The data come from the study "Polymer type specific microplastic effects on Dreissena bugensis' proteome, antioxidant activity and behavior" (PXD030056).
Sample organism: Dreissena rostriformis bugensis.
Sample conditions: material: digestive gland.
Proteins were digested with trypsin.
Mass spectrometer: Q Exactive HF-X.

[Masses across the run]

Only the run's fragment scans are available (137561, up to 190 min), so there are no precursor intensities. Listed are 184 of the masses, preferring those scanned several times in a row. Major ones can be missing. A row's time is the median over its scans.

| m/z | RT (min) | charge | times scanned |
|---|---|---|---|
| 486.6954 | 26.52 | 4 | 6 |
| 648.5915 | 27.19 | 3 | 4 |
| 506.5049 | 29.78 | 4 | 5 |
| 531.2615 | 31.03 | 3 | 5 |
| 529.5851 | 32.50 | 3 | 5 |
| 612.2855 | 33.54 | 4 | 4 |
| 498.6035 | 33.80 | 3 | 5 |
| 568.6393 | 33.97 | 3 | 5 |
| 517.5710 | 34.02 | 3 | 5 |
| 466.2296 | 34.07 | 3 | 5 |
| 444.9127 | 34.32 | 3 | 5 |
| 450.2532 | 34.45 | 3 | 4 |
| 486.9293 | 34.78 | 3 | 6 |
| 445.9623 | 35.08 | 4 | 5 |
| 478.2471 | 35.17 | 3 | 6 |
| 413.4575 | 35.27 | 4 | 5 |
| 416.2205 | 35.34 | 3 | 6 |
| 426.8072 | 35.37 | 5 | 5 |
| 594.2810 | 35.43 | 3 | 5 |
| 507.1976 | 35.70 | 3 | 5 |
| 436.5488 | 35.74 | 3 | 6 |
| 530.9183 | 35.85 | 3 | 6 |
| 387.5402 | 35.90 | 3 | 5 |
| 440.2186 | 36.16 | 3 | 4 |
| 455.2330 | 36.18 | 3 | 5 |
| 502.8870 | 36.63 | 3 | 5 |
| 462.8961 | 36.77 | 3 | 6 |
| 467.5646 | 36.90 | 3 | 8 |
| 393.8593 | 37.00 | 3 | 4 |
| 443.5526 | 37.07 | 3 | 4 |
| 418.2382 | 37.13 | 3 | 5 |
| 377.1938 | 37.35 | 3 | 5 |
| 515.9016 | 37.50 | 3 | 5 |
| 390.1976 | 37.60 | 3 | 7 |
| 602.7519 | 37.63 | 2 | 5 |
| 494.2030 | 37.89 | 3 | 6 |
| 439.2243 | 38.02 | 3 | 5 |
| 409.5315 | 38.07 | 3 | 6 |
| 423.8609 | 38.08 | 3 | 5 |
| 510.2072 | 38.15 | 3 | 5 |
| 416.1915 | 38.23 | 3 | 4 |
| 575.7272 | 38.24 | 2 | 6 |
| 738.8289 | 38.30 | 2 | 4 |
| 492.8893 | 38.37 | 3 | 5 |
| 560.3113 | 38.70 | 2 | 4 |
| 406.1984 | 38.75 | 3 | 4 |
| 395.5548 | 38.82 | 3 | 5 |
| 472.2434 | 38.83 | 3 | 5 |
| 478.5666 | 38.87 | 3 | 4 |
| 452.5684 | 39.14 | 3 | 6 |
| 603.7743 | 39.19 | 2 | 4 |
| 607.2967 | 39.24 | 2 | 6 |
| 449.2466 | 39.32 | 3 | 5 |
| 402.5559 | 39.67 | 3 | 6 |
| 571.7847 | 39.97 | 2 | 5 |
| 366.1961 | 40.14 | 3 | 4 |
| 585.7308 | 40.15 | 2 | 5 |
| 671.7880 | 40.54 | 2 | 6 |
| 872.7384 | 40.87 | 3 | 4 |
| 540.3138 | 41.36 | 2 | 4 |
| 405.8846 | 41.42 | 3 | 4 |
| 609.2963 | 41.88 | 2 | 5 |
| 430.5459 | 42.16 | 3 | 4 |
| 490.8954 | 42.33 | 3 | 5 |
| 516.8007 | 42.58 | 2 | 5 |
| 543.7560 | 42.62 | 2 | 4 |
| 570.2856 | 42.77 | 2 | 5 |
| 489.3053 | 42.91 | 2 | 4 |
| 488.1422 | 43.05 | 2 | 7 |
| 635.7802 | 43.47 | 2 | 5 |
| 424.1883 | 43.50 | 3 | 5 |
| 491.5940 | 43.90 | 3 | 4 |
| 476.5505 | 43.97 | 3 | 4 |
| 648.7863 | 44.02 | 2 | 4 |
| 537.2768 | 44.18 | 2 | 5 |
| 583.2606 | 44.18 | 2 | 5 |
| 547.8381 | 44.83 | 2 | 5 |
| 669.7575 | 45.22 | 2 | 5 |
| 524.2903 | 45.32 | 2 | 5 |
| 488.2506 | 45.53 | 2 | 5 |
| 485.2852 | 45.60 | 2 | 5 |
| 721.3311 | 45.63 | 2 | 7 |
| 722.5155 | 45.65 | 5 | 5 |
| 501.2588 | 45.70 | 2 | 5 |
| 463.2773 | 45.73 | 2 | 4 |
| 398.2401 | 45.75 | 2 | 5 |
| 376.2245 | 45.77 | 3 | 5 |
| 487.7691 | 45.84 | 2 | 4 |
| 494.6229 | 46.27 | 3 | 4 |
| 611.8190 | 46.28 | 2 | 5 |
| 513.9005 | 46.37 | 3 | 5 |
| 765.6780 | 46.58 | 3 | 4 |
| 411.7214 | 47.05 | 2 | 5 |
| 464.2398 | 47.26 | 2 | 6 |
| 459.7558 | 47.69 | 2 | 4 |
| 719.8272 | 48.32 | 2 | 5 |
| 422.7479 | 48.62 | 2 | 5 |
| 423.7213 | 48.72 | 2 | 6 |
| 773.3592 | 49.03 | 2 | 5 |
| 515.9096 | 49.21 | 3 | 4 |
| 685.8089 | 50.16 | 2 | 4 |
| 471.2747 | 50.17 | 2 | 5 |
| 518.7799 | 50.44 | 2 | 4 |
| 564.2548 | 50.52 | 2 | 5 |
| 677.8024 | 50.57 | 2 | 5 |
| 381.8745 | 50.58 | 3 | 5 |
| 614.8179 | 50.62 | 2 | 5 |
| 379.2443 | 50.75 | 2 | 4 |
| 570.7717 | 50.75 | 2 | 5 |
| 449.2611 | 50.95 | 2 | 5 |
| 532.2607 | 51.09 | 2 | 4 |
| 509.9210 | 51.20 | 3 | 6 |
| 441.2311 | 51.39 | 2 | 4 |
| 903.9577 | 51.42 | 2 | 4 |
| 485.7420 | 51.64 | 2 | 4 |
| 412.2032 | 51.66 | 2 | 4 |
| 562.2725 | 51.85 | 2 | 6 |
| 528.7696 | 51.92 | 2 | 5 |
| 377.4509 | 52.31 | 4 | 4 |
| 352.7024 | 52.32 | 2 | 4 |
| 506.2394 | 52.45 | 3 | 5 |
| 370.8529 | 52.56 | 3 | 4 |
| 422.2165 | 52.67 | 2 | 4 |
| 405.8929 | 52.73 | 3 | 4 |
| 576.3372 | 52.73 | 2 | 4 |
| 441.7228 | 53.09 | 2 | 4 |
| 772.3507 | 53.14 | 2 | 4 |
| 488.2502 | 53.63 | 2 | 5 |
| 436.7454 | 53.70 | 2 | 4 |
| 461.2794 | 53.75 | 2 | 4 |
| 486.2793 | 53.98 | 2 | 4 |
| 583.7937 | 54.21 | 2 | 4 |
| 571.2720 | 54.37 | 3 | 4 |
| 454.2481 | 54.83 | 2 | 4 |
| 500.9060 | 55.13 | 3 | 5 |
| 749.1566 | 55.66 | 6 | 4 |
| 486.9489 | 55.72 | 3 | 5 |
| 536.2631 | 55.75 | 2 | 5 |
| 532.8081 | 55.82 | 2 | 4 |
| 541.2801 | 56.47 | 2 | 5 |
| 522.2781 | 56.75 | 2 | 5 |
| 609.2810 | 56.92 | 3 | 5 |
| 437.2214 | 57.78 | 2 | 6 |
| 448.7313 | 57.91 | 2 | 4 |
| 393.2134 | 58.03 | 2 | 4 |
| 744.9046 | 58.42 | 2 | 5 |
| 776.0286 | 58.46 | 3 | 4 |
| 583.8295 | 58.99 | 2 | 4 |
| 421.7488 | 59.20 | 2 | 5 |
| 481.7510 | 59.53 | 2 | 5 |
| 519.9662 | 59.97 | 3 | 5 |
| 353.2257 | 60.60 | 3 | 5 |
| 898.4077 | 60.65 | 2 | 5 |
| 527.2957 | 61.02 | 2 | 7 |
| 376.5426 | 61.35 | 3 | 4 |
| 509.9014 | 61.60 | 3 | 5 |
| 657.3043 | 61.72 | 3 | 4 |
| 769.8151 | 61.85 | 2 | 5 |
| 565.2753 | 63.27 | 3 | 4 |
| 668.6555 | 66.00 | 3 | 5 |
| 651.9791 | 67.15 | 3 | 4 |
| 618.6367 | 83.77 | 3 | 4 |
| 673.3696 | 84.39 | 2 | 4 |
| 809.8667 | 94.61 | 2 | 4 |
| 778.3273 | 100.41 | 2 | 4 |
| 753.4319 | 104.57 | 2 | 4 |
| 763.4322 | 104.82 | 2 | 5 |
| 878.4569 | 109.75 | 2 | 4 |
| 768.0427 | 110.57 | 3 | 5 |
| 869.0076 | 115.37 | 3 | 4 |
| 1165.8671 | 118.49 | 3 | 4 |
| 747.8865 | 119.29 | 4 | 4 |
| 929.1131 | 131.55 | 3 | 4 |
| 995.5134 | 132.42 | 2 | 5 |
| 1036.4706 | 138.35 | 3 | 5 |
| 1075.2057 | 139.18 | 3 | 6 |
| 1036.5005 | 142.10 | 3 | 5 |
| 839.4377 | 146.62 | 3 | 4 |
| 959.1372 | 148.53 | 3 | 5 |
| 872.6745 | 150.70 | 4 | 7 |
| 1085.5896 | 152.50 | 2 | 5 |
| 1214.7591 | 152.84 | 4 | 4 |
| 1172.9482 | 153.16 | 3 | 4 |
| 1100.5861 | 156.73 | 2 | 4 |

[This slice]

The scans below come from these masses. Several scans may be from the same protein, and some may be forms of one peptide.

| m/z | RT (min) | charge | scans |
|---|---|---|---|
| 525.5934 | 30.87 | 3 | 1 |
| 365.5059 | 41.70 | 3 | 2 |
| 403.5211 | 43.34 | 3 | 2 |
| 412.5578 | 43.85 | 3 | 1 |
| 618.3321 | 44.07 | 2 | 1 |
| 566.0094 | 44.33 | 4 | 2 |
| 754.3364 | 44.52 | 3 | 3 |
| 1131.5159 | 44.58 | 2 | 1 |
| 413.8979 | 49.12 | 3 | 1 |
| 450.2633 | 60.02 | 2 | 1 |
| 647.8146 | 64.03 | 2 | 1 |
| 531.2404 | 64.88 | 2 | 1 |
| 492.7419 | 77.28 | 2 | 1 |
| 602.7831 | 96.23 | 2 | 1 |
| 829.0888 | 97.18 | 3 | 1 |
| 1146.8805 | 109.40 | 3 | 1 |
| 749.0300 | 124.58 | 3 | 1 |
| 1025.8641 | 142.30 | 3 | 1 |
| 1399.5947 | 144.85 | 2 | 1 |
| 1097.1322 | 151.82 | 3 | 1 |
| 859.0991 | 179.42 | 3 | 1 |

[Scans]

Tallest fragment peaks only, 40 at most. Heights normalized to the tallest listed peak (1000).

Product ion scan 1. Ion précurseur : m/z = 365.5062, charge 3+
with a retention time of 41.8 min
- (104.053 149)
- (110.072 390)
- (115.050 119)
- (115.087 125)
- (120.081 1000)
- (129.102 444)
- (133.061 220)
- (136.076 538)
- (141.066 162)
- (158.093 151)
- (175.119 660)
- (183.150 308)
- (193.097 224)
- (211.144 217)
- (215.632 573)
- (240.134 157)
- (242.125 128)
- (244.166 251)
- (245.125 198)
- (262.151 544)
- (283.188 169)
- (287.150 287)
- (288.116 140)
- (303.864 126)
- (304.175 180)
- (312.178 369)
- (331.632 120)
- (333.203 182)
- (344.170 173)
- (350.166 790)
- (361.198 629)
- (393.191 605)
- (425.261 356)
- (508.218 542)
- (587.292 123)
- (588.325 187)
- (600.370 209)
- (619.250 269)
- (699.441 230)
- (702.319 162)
Matched peaks:
- 104.053: imm M
- 120.081: imm F
- 158.093: y1-17
- 175.119: y1
- 245.125: y2-17
- 262.151: y2
- 287.150: b2-17
- 304.175: b2
- 333.203: a3
- 344.170: b3-17
- 361.198: b3
- 393.191: y3
- 508.218: y4
- 587.292: b5
- 619.250: y5-18
- 702.319: b6
Rank 1: FRGPEDMSR
Conf.: 0.99

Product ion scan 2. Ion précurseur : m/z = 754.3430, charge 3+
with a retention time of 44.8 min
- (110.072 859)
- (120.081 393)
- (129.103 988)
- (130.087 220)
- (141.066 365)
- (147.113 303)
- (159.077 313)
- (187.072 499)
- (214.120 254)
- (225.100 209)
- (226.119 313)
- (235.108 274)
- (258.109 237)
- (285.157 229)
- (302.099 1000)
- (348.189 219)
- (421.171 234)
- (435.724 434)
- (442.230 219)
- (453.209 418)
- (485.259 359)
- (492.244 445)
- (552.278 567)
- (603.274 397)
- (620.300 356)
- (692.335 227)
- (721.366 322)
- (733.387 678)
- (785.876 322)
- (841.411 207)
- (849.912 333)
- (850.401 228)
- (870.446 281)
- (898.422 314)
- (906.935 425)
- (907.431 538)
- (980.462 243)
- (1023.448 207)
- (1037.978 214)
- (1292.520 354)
Matched peaks:
- 110.072: imm H
- 120.081: imm F
- 129.103: y1-18
- 130.087: y1-17
- 147.113: y1
- 159.077: a2
- 187.072: b2
- 258.109: internal QE
- 302.099: b3
- 348.189: y3
- 435.724: y8^2
- 485.259: y9^2
- 492.244: y5
- 603.274: y6-17
- 620.300: y6
- 721.366: y13^2
- 733.387: y7
- 785.876: y14^2
- 841.411: y15-17^2
- 849.912: y15^2
- 870.446: y8
- 898.422: y16-17^2
- 906.935: y16^2
- 907.431: y16^2 isotope
- 980.462: y17^2
- 1037.978: y18^2
- 1292.520: b11
Rank 1: ADDFNQESNRDVHLQSGSNK
Conf.: 0.99

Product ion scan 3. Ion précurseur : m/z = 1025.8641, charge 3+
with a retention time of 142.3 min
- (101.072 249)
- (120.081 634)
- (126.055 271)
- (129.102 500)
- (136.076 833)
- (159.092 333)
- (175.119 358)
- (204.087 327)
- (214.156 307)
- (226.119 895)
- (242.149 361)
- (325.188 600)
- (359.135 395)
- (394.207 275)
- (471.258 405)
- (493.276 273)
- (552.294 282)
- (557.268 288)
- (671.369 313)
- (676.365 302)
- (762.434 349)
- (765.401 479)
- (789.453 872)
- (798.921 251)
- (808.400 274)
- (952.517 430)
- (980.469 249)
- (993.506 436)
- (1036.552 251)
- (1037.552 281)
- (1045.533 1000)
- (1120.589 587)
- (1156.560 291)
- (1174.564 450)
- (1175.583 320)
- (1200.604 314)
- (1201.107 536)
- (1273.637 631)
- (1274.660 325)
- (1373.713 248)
Matched peaks: none made
Rank 1: unidentified

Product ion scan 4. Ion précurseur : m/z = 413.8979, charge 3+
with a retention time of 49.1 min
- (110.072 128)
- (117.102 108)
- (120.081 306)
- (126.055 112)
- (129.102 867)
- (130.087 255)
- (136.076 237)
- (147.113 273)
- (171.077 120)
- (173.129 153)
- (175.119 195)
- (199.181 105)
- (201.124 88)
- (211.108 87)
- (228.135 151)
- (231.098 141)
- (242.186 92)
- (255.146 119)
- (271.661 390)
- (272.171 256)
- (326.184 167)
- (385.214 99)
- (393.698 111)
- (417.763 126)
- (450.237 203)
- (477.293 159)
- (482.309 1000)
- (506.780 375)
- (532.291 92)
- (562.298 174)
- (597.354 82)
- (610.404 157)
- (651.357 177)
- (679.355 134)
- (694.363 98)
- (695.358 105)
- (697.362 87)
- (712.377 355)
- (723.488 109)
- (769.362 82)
Matched peaks:
- 175.119: y1
- 211.108: b2-17
- 228.135: b2
- 255.146: y2-17
- 271.661: y5^2
- 272.171: y2
- 393.698: y7^2
- 450.237: y8^2
- 506.780: y9^2
- 562.298: y10-17^2
- 769.362: y7-17
Rank 1: VQLLEDGGRPR
Conf.: 0.99

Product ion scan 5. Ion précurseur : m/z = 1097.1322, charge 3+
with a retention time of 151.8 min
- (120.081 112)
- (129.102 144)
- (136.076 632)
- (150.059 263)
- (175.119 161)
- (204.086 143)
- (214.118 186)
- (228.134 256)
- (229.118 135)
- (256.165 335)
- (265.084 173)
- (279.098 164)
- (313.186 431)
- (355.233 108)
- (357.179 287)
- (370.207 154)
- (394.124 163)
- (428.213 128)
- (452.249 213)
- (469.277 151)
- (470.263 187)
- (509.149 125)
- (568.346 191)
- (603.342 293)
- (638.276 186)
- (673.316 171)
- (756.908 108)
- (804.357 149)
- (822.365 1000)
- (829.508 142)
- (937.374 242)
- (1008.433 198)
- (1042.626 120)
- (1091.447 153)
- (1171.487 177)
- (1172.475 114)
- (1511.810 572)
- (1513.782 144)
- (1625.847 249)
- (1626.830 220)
Matched peaks:
- 120.081: imm F
- 136.076: imm Y
- 150.059: y1
- 228.134: b2
- 229.118: internal DL
- 265.084: y2
- 279.098: internal YD
- 313.186: internal PSK
- 357.179: b3
- 370.207: internal PSKG
- 394.124: internal DYD
- 428.213: internal DPSK
- 452.249: b4-18
- 470.263: b4
- 509.149: internal DYDD
- 638.276: y6
- 804.357: y8-18
- 822.365: y8
- 1008.433: y10
- 1091.447: b9
- 1171.487: y11
Rank 1: VQELFDDEDLYDYDDLEYADPSKGTSDM at M+1
Conf.: 0.90

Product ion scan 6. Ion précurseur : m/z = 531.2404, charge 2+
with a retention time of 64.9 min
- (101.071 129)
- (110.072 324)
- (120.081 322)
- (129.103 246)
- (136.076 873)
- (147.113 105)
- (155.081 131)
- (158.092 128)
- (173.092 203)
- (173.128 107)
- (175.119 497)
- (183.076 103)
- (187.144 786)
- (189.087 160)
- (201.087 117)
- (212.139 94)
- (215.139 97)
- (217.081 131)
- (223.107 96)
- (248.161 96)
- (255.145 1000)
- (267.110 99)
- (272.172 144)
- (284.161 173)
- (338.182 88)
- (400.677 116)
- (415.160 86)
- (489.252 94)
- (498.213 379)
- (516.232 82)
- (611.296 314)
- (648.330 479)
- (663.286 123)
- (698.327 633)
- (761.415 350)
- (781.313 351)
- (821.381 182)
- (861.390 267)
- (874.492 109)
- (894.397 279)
Matched peaks:
- 136.076: imm Y
- 158.092: y1-17
- 173.092: a2
- 175.119: y1
- 183.076: b2-18
- 201.087: b2
- 338.182: y2
- 498.213: y3
- 611.296: y4
- 698.327: y5
- 861.390: y6
Rank 1: EAYSLC[Carbamidomethyl]YR
Conf.: 0.99

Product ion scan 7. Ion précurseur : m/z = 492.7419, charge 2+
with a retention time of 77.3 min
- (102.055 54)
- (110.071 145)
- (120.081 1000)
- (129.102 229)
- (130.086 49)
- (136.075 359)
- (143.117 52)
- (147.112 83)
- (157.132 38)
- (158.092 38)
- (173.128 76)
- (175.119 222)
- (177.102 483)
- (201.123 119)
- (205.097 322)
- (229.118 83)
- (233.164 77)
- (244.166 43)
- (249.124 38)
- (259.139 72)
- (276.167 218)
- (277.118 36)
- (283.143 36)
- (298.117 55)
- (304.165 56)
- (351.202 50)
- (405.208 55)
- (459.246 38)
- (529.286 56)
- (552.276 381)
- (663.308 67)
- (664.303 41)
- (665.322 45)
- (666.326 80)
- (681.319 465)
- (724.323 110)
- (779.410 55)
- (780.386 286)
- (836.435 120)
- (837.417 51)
Matched peaks:
- 102.055: imm E
- 120.081: imm F
- 158.092: y1-17
- 175.119: y1
- 177.102: a2
- 201.123: internal VE-28
- 205.097: b2
- 229.118: internal VE
- 249.124: internal EF-28
- 259.139: y2-17
- 276.167: y2
- 277.118: internal EF
- 304.165: b3
- 405.208: y3
- 552.276: y4
- 663.308: y5-18
- 681.319: y5
- 780.386: y6
Rank 1: GFVEFETR
Conf.: 0.99

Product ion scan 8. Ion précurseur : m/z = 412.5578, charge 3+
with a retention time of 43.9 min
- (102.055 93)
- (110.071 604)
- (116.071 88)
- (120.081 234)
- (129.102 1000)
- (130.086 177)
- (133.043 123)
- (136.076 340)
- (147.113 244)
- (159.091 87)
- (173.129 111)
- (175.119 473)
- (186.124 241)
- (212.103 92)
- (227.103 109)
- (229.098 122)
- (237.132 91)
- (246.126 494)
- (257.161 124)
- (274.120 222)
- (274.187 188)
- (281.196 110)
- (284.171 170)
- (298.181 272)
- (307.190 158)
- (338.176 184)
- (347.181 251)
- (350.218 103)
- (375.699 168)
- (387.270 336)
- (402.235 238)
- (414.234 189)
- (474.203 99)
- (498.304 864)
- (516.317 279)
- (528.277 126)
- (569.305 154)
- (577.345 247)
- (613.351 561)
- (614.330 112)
Matched peaks:
- 110.071: imm H
- 129.102: y1-18
- 130.086: y1-17
- 133.043: a1
- 147.113: y1
- 246.126: a2
- 274.120: b2
- 350.218: internal LVH
- 375.699: y7^2
- 402.235: y4
Rank 1: C[Carbamidomethyl]ILVHPNPSAK
Conf.: 0.90

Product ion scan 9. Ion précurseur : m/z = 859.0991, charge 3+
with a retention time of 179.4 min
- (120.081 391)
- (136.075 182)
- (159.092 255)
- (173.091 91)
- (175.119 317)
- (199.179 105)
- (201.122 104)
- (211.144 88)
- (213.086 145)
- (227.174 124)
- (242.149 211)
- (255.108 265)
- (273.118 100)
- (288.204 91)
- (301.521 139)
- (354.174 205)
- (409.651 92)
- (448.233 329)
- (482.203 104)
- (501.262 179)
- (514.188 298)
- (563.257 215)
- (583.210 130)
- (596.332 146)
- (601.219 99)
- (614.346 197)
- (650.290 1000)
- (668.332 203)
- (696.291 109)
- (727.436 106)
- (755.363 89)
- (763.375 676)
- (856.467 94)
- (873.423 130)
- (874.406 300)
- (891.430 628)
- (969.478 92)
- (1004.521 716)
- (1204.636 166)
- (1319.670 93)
Matched peaks:
- 159.092: imm W
- 173.091: b2
- 175.119: y1
- 199.179: internal LL-28
- 201.122: internal SI
- 213.086: internal PD
- 227.174: internal LL
- 242.149: internal QL
- 288.204: y2
- 448.233: y3
- 501.262: b5
- 514.188: internal PDWD
- 563.257: y4
- 596.332: b6-18
- 601.219: internal PDWDS
- 614.346: b6
- 650.290: y5
- 727.436: b7
- 763.375: y6
- 856.467: b8
- 873.423: y7-18
- 874.406: y7-17
- 891.430: y7
- 1004.521: y8
- 1204.636: y10
- 1319.670: y11
Rank 1: ATSQLLLEPDWDSILQISDC[Carbamidomethyl]IR at M+2
Conf.: 0.99

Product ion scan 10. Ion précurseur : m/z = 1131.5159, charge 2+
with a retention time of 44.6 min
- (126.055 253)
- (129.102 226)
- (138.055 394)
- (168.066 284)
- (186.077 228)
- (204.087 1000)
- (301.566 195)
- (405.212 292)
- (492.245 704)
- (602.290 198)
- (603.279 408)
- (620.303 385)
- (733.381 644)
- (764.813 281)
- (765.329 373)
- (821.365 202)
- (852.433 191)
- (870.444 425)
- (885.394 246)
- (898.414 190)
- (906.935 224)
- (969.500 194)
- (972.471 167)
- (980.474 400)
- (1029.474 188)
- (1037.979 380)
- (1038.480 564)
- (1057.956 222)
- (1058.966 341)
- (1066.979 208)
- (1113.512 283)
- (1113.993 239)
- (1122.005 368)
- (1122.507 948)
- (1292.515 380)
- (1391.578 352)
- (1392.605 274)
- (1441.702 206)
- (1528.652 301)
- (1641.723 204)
Matched peaks:
- 129.102: y1-18
- 405.212: y4
- 492.245: y5
- 602.290: y6-18
- 603.279: y6-17
- 620.303: y6
- 733.381: y7
- 764.813: b13^2
- 821.365: b14^2
- 852.433: y8-18
- 870.444: y8
- 885.394: b15^2
- 898.414: y16-17^2
- 906.935: y16^2
- 969.500: y9
- 980.474: y17^2
- 1029.474: y18-17^2
- 1037.979: y18^2
- 1038.480: y18^2 isotope
- 1057.956: b19^2
- 1122.005: p-18^2
- 1122.507: p-17^2
- 1292.515: b11
- 1391.578: b12
- 1441.702: y13
- 1528.652: b13
- 1641.723: b14
Rank 1: ADDFNQESNRDVHLQSGSNK at M+1
Conf.: 0.99

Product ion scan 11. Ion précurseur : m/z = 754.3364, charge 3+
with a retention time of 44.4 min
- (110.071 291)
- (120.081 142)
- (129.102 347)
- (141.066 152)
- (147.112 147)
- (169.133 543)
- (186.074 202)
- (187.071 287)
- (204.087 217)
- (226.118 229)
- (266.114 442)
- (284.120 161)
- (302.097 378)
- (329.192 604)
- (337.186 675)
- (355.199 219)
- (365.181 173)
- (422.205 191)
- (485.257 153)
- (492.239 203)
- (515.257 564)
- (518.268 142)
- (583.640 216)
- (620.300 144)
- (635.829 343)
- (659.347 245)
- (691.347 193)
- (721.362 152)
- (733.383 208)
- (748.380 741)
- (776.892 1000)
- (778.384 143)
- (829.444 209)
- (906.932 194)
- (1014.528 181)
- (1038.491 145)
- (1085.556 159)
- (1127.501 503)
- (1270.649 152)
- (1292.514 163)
The same precursor as scan 2 and at about the same time. The peaks in common include scan 2's b11, y1, y5, y6, y7, y9^2, y13^2 and y16^2.
Matched peaks:
- 110.071: imm H
- 120.081: imm F
- 129.102: y1-18
- 147.112: y1
- 187.071: b2
- 302.097: b3
- 485.257: y9^2
- 492.239: y5
- 620.300: y6
- 721.362: y13^2
- 733.383: y7
- 906.932: y16^2
- 1292.514: b11
Rank 1: ADDFNQESNRDVHLQSGSNK
Conf.: 0.90

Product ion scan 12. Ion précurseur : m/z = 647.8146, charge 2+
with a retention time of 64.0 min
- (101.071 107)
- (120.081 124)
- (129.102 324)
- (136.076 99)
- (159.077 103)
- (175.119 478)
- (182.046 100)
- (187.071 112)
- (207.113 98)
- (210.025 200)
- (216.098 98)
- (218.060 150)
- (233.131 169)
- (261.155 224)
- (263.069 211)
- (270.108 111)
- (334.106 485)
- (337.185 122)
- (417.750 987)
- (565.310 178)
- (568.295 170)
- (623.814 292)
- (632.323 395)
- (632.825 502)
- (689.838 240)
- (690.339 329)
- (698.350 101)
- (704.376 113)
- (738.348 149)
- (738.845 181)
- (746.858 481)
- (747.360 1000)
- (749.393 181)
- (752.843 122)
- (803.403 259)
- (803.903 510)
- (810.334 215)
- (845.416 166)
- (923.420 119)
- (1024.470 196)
Matched peaks:
- 101.071: imm Q
- 120.081: imm F
- 129.102: y1-18
- 218.060: b2
- 261.155: y2
- 749.393: y6
Rank 1: GC[Carbamidomethyl]NTINQFVNK
Conf.: 0.90

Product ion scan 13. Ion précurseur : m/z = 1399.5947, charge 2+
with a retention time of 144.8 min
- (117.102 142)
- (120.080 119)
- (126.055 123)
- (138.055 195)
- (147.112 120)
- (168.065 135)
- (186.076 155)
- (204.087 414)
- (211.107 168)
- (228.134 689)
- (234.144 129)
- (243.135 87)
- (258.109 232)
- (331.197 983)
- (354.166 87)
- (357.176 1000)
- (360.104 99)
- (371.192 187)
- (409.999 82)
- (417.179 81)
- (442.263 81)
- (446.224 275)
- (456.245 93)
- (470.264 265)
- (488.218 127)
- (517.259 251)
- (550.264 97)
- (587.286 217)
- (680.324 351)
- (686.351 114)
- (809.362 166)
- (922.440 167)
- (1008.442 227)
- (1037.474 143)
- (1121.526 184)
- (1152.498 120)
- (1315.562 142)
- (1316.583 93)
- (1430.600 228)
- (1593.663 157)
Matched peaks:
- 120.080: imm F
- 147.112: y1
- 211.107: b2-17
- 228.134: b2
- 234.144: y2
- 243.135: internal EL
- 258.109: internal QE
- 331.197: y3
- 357.176: b3
- 360.104: internal DDE
- 371.192: internal QEL
- 442.263: a4
- 446.224: y4
- 470.264: b4
- 517.259: y5
- 680.324: y6
- 809.362: y7
- 922.440: y8
- 1037.474: y9
- 1152.498: y10
- 1315.562: y11
- 1430.600: y12
- 1593.663: y13
Rank 1: VQELFDDEDLYDYDDLEYADPSK at M+1
Conf.: 0.99

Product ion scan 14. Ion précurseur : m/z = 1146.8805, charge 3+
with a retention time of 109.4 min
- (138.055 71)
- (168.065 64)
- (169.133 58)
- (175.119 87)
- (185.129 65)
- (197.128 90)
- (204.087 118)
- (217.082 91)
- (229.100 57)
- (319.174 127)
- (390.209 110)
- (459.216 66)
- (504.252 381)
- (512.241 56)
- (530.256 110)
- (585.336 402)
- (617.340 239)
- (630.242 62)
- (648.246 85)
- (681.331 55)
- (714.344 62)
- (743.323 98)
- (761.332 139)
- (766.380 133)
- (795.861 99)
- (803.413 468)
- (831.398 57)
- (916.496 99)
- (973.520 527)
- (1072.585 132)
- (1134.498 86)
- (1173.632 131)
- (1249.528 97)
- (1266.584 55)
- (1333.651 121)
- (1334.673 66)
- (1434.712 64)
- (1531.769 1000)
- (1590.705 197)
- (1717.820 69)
Matched peaks:
- 175.119: y1
- 217.082: b2
- 459.216: b4
- 512.241: b5-18
- 530.256: b5
- 585.336: y5
- 681.331: internal PAQQQQ
- 714.344: b7
- 795.861: y14^2
- 831.398: y7
- 1134.498: y10
- 1249.528: y11
- 1266.584: b12
- 1590.705: y14
Rank 1: DTNKAPSPAQQQQPVVSAPMIDTSDMDPELAR at M+1
Conf.: 0.85

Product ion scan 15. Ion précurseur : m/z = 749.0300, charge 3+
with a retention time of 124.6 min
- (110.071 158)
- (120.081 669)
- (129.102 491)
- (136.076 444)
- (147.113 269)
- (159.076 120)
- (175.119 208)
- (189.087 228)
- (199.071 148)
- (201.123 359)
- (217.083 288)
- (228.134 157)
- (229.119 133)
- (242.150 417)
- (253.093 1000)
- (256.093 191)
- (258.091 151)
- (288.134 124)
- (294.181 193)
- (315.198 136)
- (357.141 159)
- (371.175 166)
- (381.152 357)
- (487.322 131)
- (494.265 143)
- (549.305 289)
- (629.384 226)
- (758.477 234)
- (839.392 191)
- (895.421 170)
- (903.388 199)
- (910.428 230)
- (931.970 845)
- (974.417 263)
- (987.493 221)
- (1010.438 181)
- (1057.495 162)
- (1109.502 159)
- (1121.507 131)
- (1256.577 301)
Matched peaks: none made
Rank 1: unknown

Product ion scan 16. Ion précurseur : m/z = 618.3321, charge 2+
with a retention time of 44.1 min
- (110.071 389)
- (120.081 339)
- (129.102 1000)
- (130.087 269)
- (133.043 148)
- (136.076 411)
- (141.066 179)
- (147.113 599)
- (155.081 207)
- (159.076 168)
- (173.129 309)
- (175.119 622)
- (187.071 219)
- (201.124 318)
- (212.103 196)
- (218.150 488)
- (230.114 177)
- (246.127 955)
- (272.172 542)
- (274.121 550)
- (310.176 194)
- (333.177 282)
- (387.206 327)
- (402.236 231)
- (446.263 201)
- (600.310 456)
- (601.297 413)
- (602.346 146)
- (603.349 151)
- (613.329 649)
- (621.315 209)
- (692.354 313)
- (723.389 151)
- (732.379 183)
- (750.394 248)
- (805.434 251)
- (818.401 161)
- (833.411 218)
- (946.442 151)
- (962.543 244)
The same neutral mass as scan 8, in a different charge state and at about the same time. The peaks in common include scan 8's b2, y1 and y4.
Matched peaks:
- 110.071: imm H
- 129.102: y1-18
- 130.087: y1-17
- 133.043: a1
- 141.066: internal SA-18
- 147.113: y1
- 159.076: internal SA
- 201.124: y2-17
- 212.103: internal PN
- 218.150: y2
- 246.127: a2
- 274.121: b2
- 387.206: b3
- 402.236: y4
- 613.329: y6
- 732.379: y7-18
- 750.394: y7
- 962.543: y9
Rank 1: C[Carbamidomethyl]ILVHPNPSAK
Conf.: 0.99

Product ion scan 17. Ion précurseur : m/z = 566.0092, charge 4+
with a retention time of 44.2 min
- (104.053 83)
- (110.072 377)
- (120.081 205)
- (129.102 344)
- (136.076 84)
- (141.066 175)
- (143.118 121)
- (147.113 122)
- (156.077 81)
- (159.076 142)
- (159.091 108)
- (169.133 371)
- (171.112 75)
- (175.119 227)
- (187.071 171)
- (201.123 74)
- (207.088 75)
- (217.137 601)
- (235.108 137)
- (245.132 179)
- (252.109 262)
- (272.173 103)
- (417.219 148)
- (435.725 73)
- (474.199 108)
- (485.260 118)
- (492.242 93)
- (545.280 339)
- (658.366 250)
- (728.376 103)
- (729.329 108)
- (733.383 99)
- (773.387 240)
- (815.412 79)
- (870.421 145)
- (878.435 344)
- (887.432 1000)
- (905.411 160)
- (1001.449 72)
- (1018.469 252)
The same neutral mass as scan 2, at another charge. Shared peaks include that scan's b2, y1, y5, y7, y8^2 and y9^2.
Matched peaks:
- 110.072: imm H
- 120.081: imm F
- 129.102: y1-18
- 147.113: y1
- 159.076: a2
- 187.071: b2
- 435.725: y8^2
- 485.260: y9^2
- 492.242: y5
- 733.383: y7
Rank 1: ADDFNQESNRDVHLQSGSNK
Conf.: 0.90

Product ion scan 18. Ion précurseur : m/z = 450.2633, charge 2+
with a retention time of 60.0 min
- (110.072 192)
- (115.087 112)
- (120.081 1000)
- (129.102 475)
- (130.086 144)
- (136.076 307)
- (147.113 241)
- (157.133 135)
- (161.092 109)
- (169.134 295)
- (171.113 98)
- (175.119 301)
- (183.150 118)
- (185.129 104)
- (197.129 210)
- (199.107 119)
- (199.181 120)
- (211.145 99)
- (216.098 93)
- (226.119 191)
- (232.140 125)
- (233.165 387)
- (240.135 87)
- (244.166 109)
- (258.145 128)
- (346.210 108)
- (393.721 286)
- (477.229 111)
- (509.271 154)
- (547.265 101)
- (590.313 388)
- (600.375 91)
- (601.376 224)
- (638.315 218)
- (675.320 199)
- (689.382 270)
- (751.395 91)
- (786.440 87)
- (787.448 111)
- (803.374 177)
Matched peaks:
- 129.102: y1-18
- 130.086: y1-17
- 147.113: y1
- 183.150: a2
- 211.145: b2
- 393.721: y7^2
- 477.229: y4
- 590.313: y5
- 689.382: y6
- 786.440: y7
Rank 1: LPVLNTDK
Conf.: 0.98

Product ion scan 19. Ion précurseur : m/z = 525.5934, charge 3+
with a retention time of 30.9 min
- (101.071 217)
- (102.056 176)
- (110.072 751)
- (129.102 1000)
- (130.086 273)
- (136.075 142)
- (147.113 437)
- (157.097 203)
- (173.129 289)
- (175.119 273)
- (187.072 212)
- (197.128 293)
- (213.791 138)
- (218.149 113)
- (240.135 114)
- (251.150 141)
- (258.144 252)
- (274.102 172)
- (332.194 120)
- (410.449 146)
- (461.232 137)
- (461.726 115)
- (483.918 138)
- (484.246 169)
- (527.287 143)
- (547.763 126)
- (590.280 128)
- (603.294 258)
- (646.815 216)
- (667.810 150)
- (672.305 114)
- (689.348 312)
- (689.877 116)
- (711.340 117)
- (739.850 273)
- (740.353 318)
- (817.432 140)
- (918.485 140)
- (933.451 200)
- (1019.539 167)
Matched peaks: none made
Rank 1: no peptide assigned

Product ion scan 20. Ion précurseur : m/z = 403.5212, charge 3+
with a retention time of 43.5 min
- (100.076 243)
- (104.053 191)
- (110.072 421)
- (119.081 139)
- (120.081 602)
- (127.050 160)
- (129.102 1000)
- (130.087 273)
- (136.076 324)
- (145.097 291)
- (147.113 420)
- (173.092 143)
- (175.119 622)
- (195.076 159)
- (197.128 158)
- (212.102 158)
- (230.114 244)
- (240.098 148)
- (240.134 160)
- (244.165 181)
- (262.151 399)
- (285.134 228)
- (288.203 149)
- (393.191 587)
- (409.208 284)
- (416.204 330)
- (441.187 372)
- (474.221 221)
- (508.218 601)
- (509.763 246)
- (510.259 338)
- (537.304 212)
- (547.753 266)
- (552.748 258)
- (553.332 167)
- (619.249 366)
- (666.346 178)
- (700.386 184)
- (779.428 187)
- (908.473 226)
Compared with scan 1, the neutral mass is about 114.05 Da heavier. Recurring here: that scan's y1, y2, y3 and y4.
Matched peaks:
- 104.053: imm M
- 120.081: imm F
- 175.119: y1
- 262.151: y2
- 393.191: y3
- 474.221: y8^2
- 508.218: y4
- 547.753: y9^2
- 619.249: y5-18
Rank 1: NFRGPEDMSR
Conf.: 0.99

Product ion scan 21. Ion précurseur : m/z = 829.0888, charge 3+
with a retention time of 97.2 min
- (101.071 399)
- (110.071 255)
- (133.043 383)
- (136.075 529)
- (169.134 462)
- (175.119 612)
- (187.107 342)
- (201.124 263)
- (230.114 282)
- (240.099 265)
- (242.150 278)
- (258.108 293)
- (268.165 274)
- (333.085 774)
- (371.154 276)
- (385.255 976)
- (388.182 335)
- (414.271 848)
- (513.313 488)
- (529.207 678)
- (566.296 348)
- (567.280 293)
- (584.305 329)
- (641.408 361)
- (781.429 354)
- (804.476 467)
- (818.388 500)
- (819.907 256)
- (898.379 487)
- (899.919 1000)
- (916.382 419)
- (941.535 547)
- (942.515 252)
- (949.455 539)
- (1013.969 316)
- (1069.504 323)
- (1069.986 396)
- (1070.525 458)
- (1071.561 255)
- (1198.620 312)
Matched peaks:
- 101.071: imm Q
- 110.071: imm H
- 187.107: b2
- 268.165: b3-18
- 781.429: y7
Rank 1: VSVTDTGESSSVAEQLIAQHNAIK at M+1
Conf.: 0.55

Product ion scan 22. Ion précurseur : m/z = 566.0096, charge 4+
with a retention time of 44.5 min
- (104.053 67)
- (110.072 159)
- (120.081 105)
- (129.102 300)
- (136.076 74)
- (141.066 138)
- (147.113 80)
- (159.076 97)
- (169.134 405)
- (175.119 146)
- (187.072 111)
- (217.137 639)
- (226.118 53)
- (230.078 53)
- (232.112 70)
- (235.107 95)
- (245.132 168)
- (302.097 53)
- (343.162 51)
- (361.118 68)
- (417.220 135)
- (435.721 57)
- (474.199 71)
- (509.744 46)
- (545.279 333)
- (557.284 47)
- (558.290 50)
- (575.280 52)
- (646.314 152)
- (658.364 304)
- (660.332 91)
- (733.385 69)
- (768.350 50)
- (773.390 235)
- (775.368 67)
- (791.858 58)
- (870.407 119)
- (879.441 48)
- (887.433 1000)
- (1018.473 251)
Same precursor as scan 17 and at about the same time. Shared peaks include scan 17's b2, y1, y7 and y8^2.
Matched peaks:
- 110.072: imm H
- 120.081: imm F
- 129.102: y1-18
- 147.113: y1
- 159.076: a2
- 187.072: b2
- 302.097: b3
- 435.721: y8^2
- 733.385: y7
Rank 1: ADDFNQESNRDVHLQSGSNK
Conf.: 0.90

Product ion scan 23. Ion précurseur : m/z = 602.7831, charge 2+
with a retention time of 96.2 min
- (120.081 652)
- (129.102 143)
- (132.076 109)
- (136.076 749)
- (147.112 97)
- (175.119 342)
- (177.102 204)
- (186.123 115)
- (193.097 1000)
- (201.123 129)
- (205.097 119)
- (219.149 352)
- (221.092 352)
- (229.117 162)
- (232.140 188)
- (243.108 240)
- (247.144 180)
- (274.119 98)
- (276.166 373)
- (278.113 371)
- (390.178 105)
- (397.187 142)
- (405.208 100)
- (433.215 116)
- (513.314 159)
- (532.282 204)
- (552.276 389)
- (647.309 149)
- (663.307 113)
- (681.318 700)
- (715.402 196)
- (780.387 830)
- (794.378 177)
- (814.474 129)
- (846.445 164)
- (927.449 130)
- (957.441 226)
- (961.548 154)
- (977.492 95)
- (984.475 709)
Relative to scan 7, this peptide measures about 220.08 Da heavier. Shared peaks include scan 7's y1, y2, y3, y4, y5 and y6.
Matched peaks:
- 120.081: imm F
- 136.076: imm Y
- 175.119: y1
- 177.102: internal GF-28
- 193.097: a2
- 201.123: internal VE-28
- 205.097: internal GF
- 219.149: internal FV-28
- 221.092: b2
- 229.117: internal VE
- 247.144: internal FV
- 276.166: y2
- 278.113: b3
- 405.208: y3
- 552.276: y4
- 663.307: y5-18
- 681.318: y5
- 780.387: y6
- 927.449: y7
- 984.475: y8
Rank 1: GYGFVEFETR
Conf.: 0.99

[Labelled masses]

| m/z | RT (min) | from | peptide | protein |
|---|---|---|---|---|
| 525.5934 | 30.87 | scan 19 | unassigned | - |
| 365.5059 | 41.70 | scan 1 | FRGPEDMSR | RRM domain-containing protein (A0A9D4GRM5) |
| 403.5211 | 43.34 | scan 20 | NFRGPEDMSR | RRM domain-containing protein (A0A9D4GRM5) |
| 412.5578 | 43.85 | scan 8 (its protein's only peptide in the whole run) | C[Carbamidomethyl]ILVHPNPSAK | LAIKA domain-containing protein (A0A9D4RDM5) (rests on one peptide) |
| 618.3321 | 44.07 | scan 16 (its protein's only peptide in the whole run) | C[Carbamidomethyl]ILVHPNPSAK | LAIKA domain-containing protein (A0A9D4RDM5) (rests on one peptide) |
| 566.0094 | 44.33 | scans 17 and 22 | ADDFNQESNRDVHLQSGSNK | Uncharacterized protein (A0A9D4BEA1) |
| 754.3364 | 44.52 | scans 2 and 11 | ADDFNQESNRDVHLQSGSNK | Uncharacterized protein (A0A9D4BEA1) |
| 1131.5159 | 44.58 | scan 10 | ADDFNQESNRDVHLQSGSNK at M+1 | Uncharacterized protein (A0A9D4BEA1) |
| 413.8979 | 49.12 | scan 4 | VQLLEDGGRPR | RRM domain-containing protein (A0A9D4GRM5) |
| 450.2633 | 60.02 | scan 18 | LPVLNTDK | COP9 signalosome complex subunit 6 (A0A9D4JFX9) |
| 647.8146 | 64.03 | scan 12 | GC[Carbamidomethyl]NTINQFVNK | COP9 signalosome complex subunit 6 (A0A9D4JFX9) |
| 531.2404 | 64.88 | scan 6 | EAYSLC[Carbamidomethyl]YR | COP9 signalosome complex subunit 6 (A0A9D4JFX9) |
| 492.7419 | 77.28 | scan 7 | GFVEFETR | RRM domain-containing protein (A0A9D4GRM5) |
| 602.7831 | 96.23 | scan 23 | GYGFVEFETR | RRM domain-containing protein (A0A9D4GRM5) |
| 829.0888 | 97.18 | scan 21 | VSVTDTGESSSVAEQLIAQHNAIK at M+1 (uncertain) | COP9 signalosome complex subunit 6 (A0A9D4JFX9), if the peptide is right |
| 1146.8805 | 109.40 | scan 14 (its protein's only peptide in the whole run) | DTNKAPSPAQQQQPVVSAPMIDTSDMDPELAR at M+1 | Hepatocyte growth factor-regulated tyrosine kinase substrate (A0A9D4LNC7) (rests on one peptide) |
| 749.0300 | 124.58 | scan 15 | unassigned | - |
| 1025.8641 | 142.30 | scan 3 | unassigned | - |
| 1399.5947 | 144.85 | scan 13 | VQELFDDEDLYDYDDLEYADPSK at M+1 | Uncharacterized protein (A0A9D4BEA1) |
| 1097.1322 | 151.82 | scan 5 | VQELFDDEDLYDYDDLEYADPSKGTSDM at M+1 | Uncharacterized protein (A0A9D4BEA1) |
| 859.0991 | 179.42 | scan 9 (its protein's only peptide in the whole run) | ATSQLLLEPDWDSILQISDC[Carbamidomethyl]IR at M+2 | Hepatocyte growth factor-regulated tyrosine kinase substrate (A0A9D4LNC7) (rests on one peptide) |

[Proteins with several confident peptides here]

- Scans 1, 4, 7, 20 and 23: 5 peptides of RRM domain-containing protein (DPMN_124123, A0A9D4GRM5, Dreissena polymorpha). These scans cover residues 138-147 and 181-201 of its 287 residues.
- Scans 2, 5, 10, 11, 13, 17 and 22: 3 peptides of Uncharacterized protein (DPMN_074712, A0A9D4BEA1, Dreissena polymorpha). These scans cover residues 295-314 and 376-403 of its 403 residues.
- Scans 6, 12 and 18: 3 peptides of COP9 signalosome complex subunit 6 (DPMN_138787, A0A9D4JFX9, Dreissena polymorpha). These scans cover residues 243-258 and 282-292 of its 311 residues. Scan 21 may belong here too.
- Scans 9 and 14: 2 peptides of Hepatocyte growth factor-regulated tyrosine kinase substrate (DPMN_024933, A0A9D4LNC7, Dreissena polymorpha). These scans cover residues 15-36 and 293-324 of its 768 residues.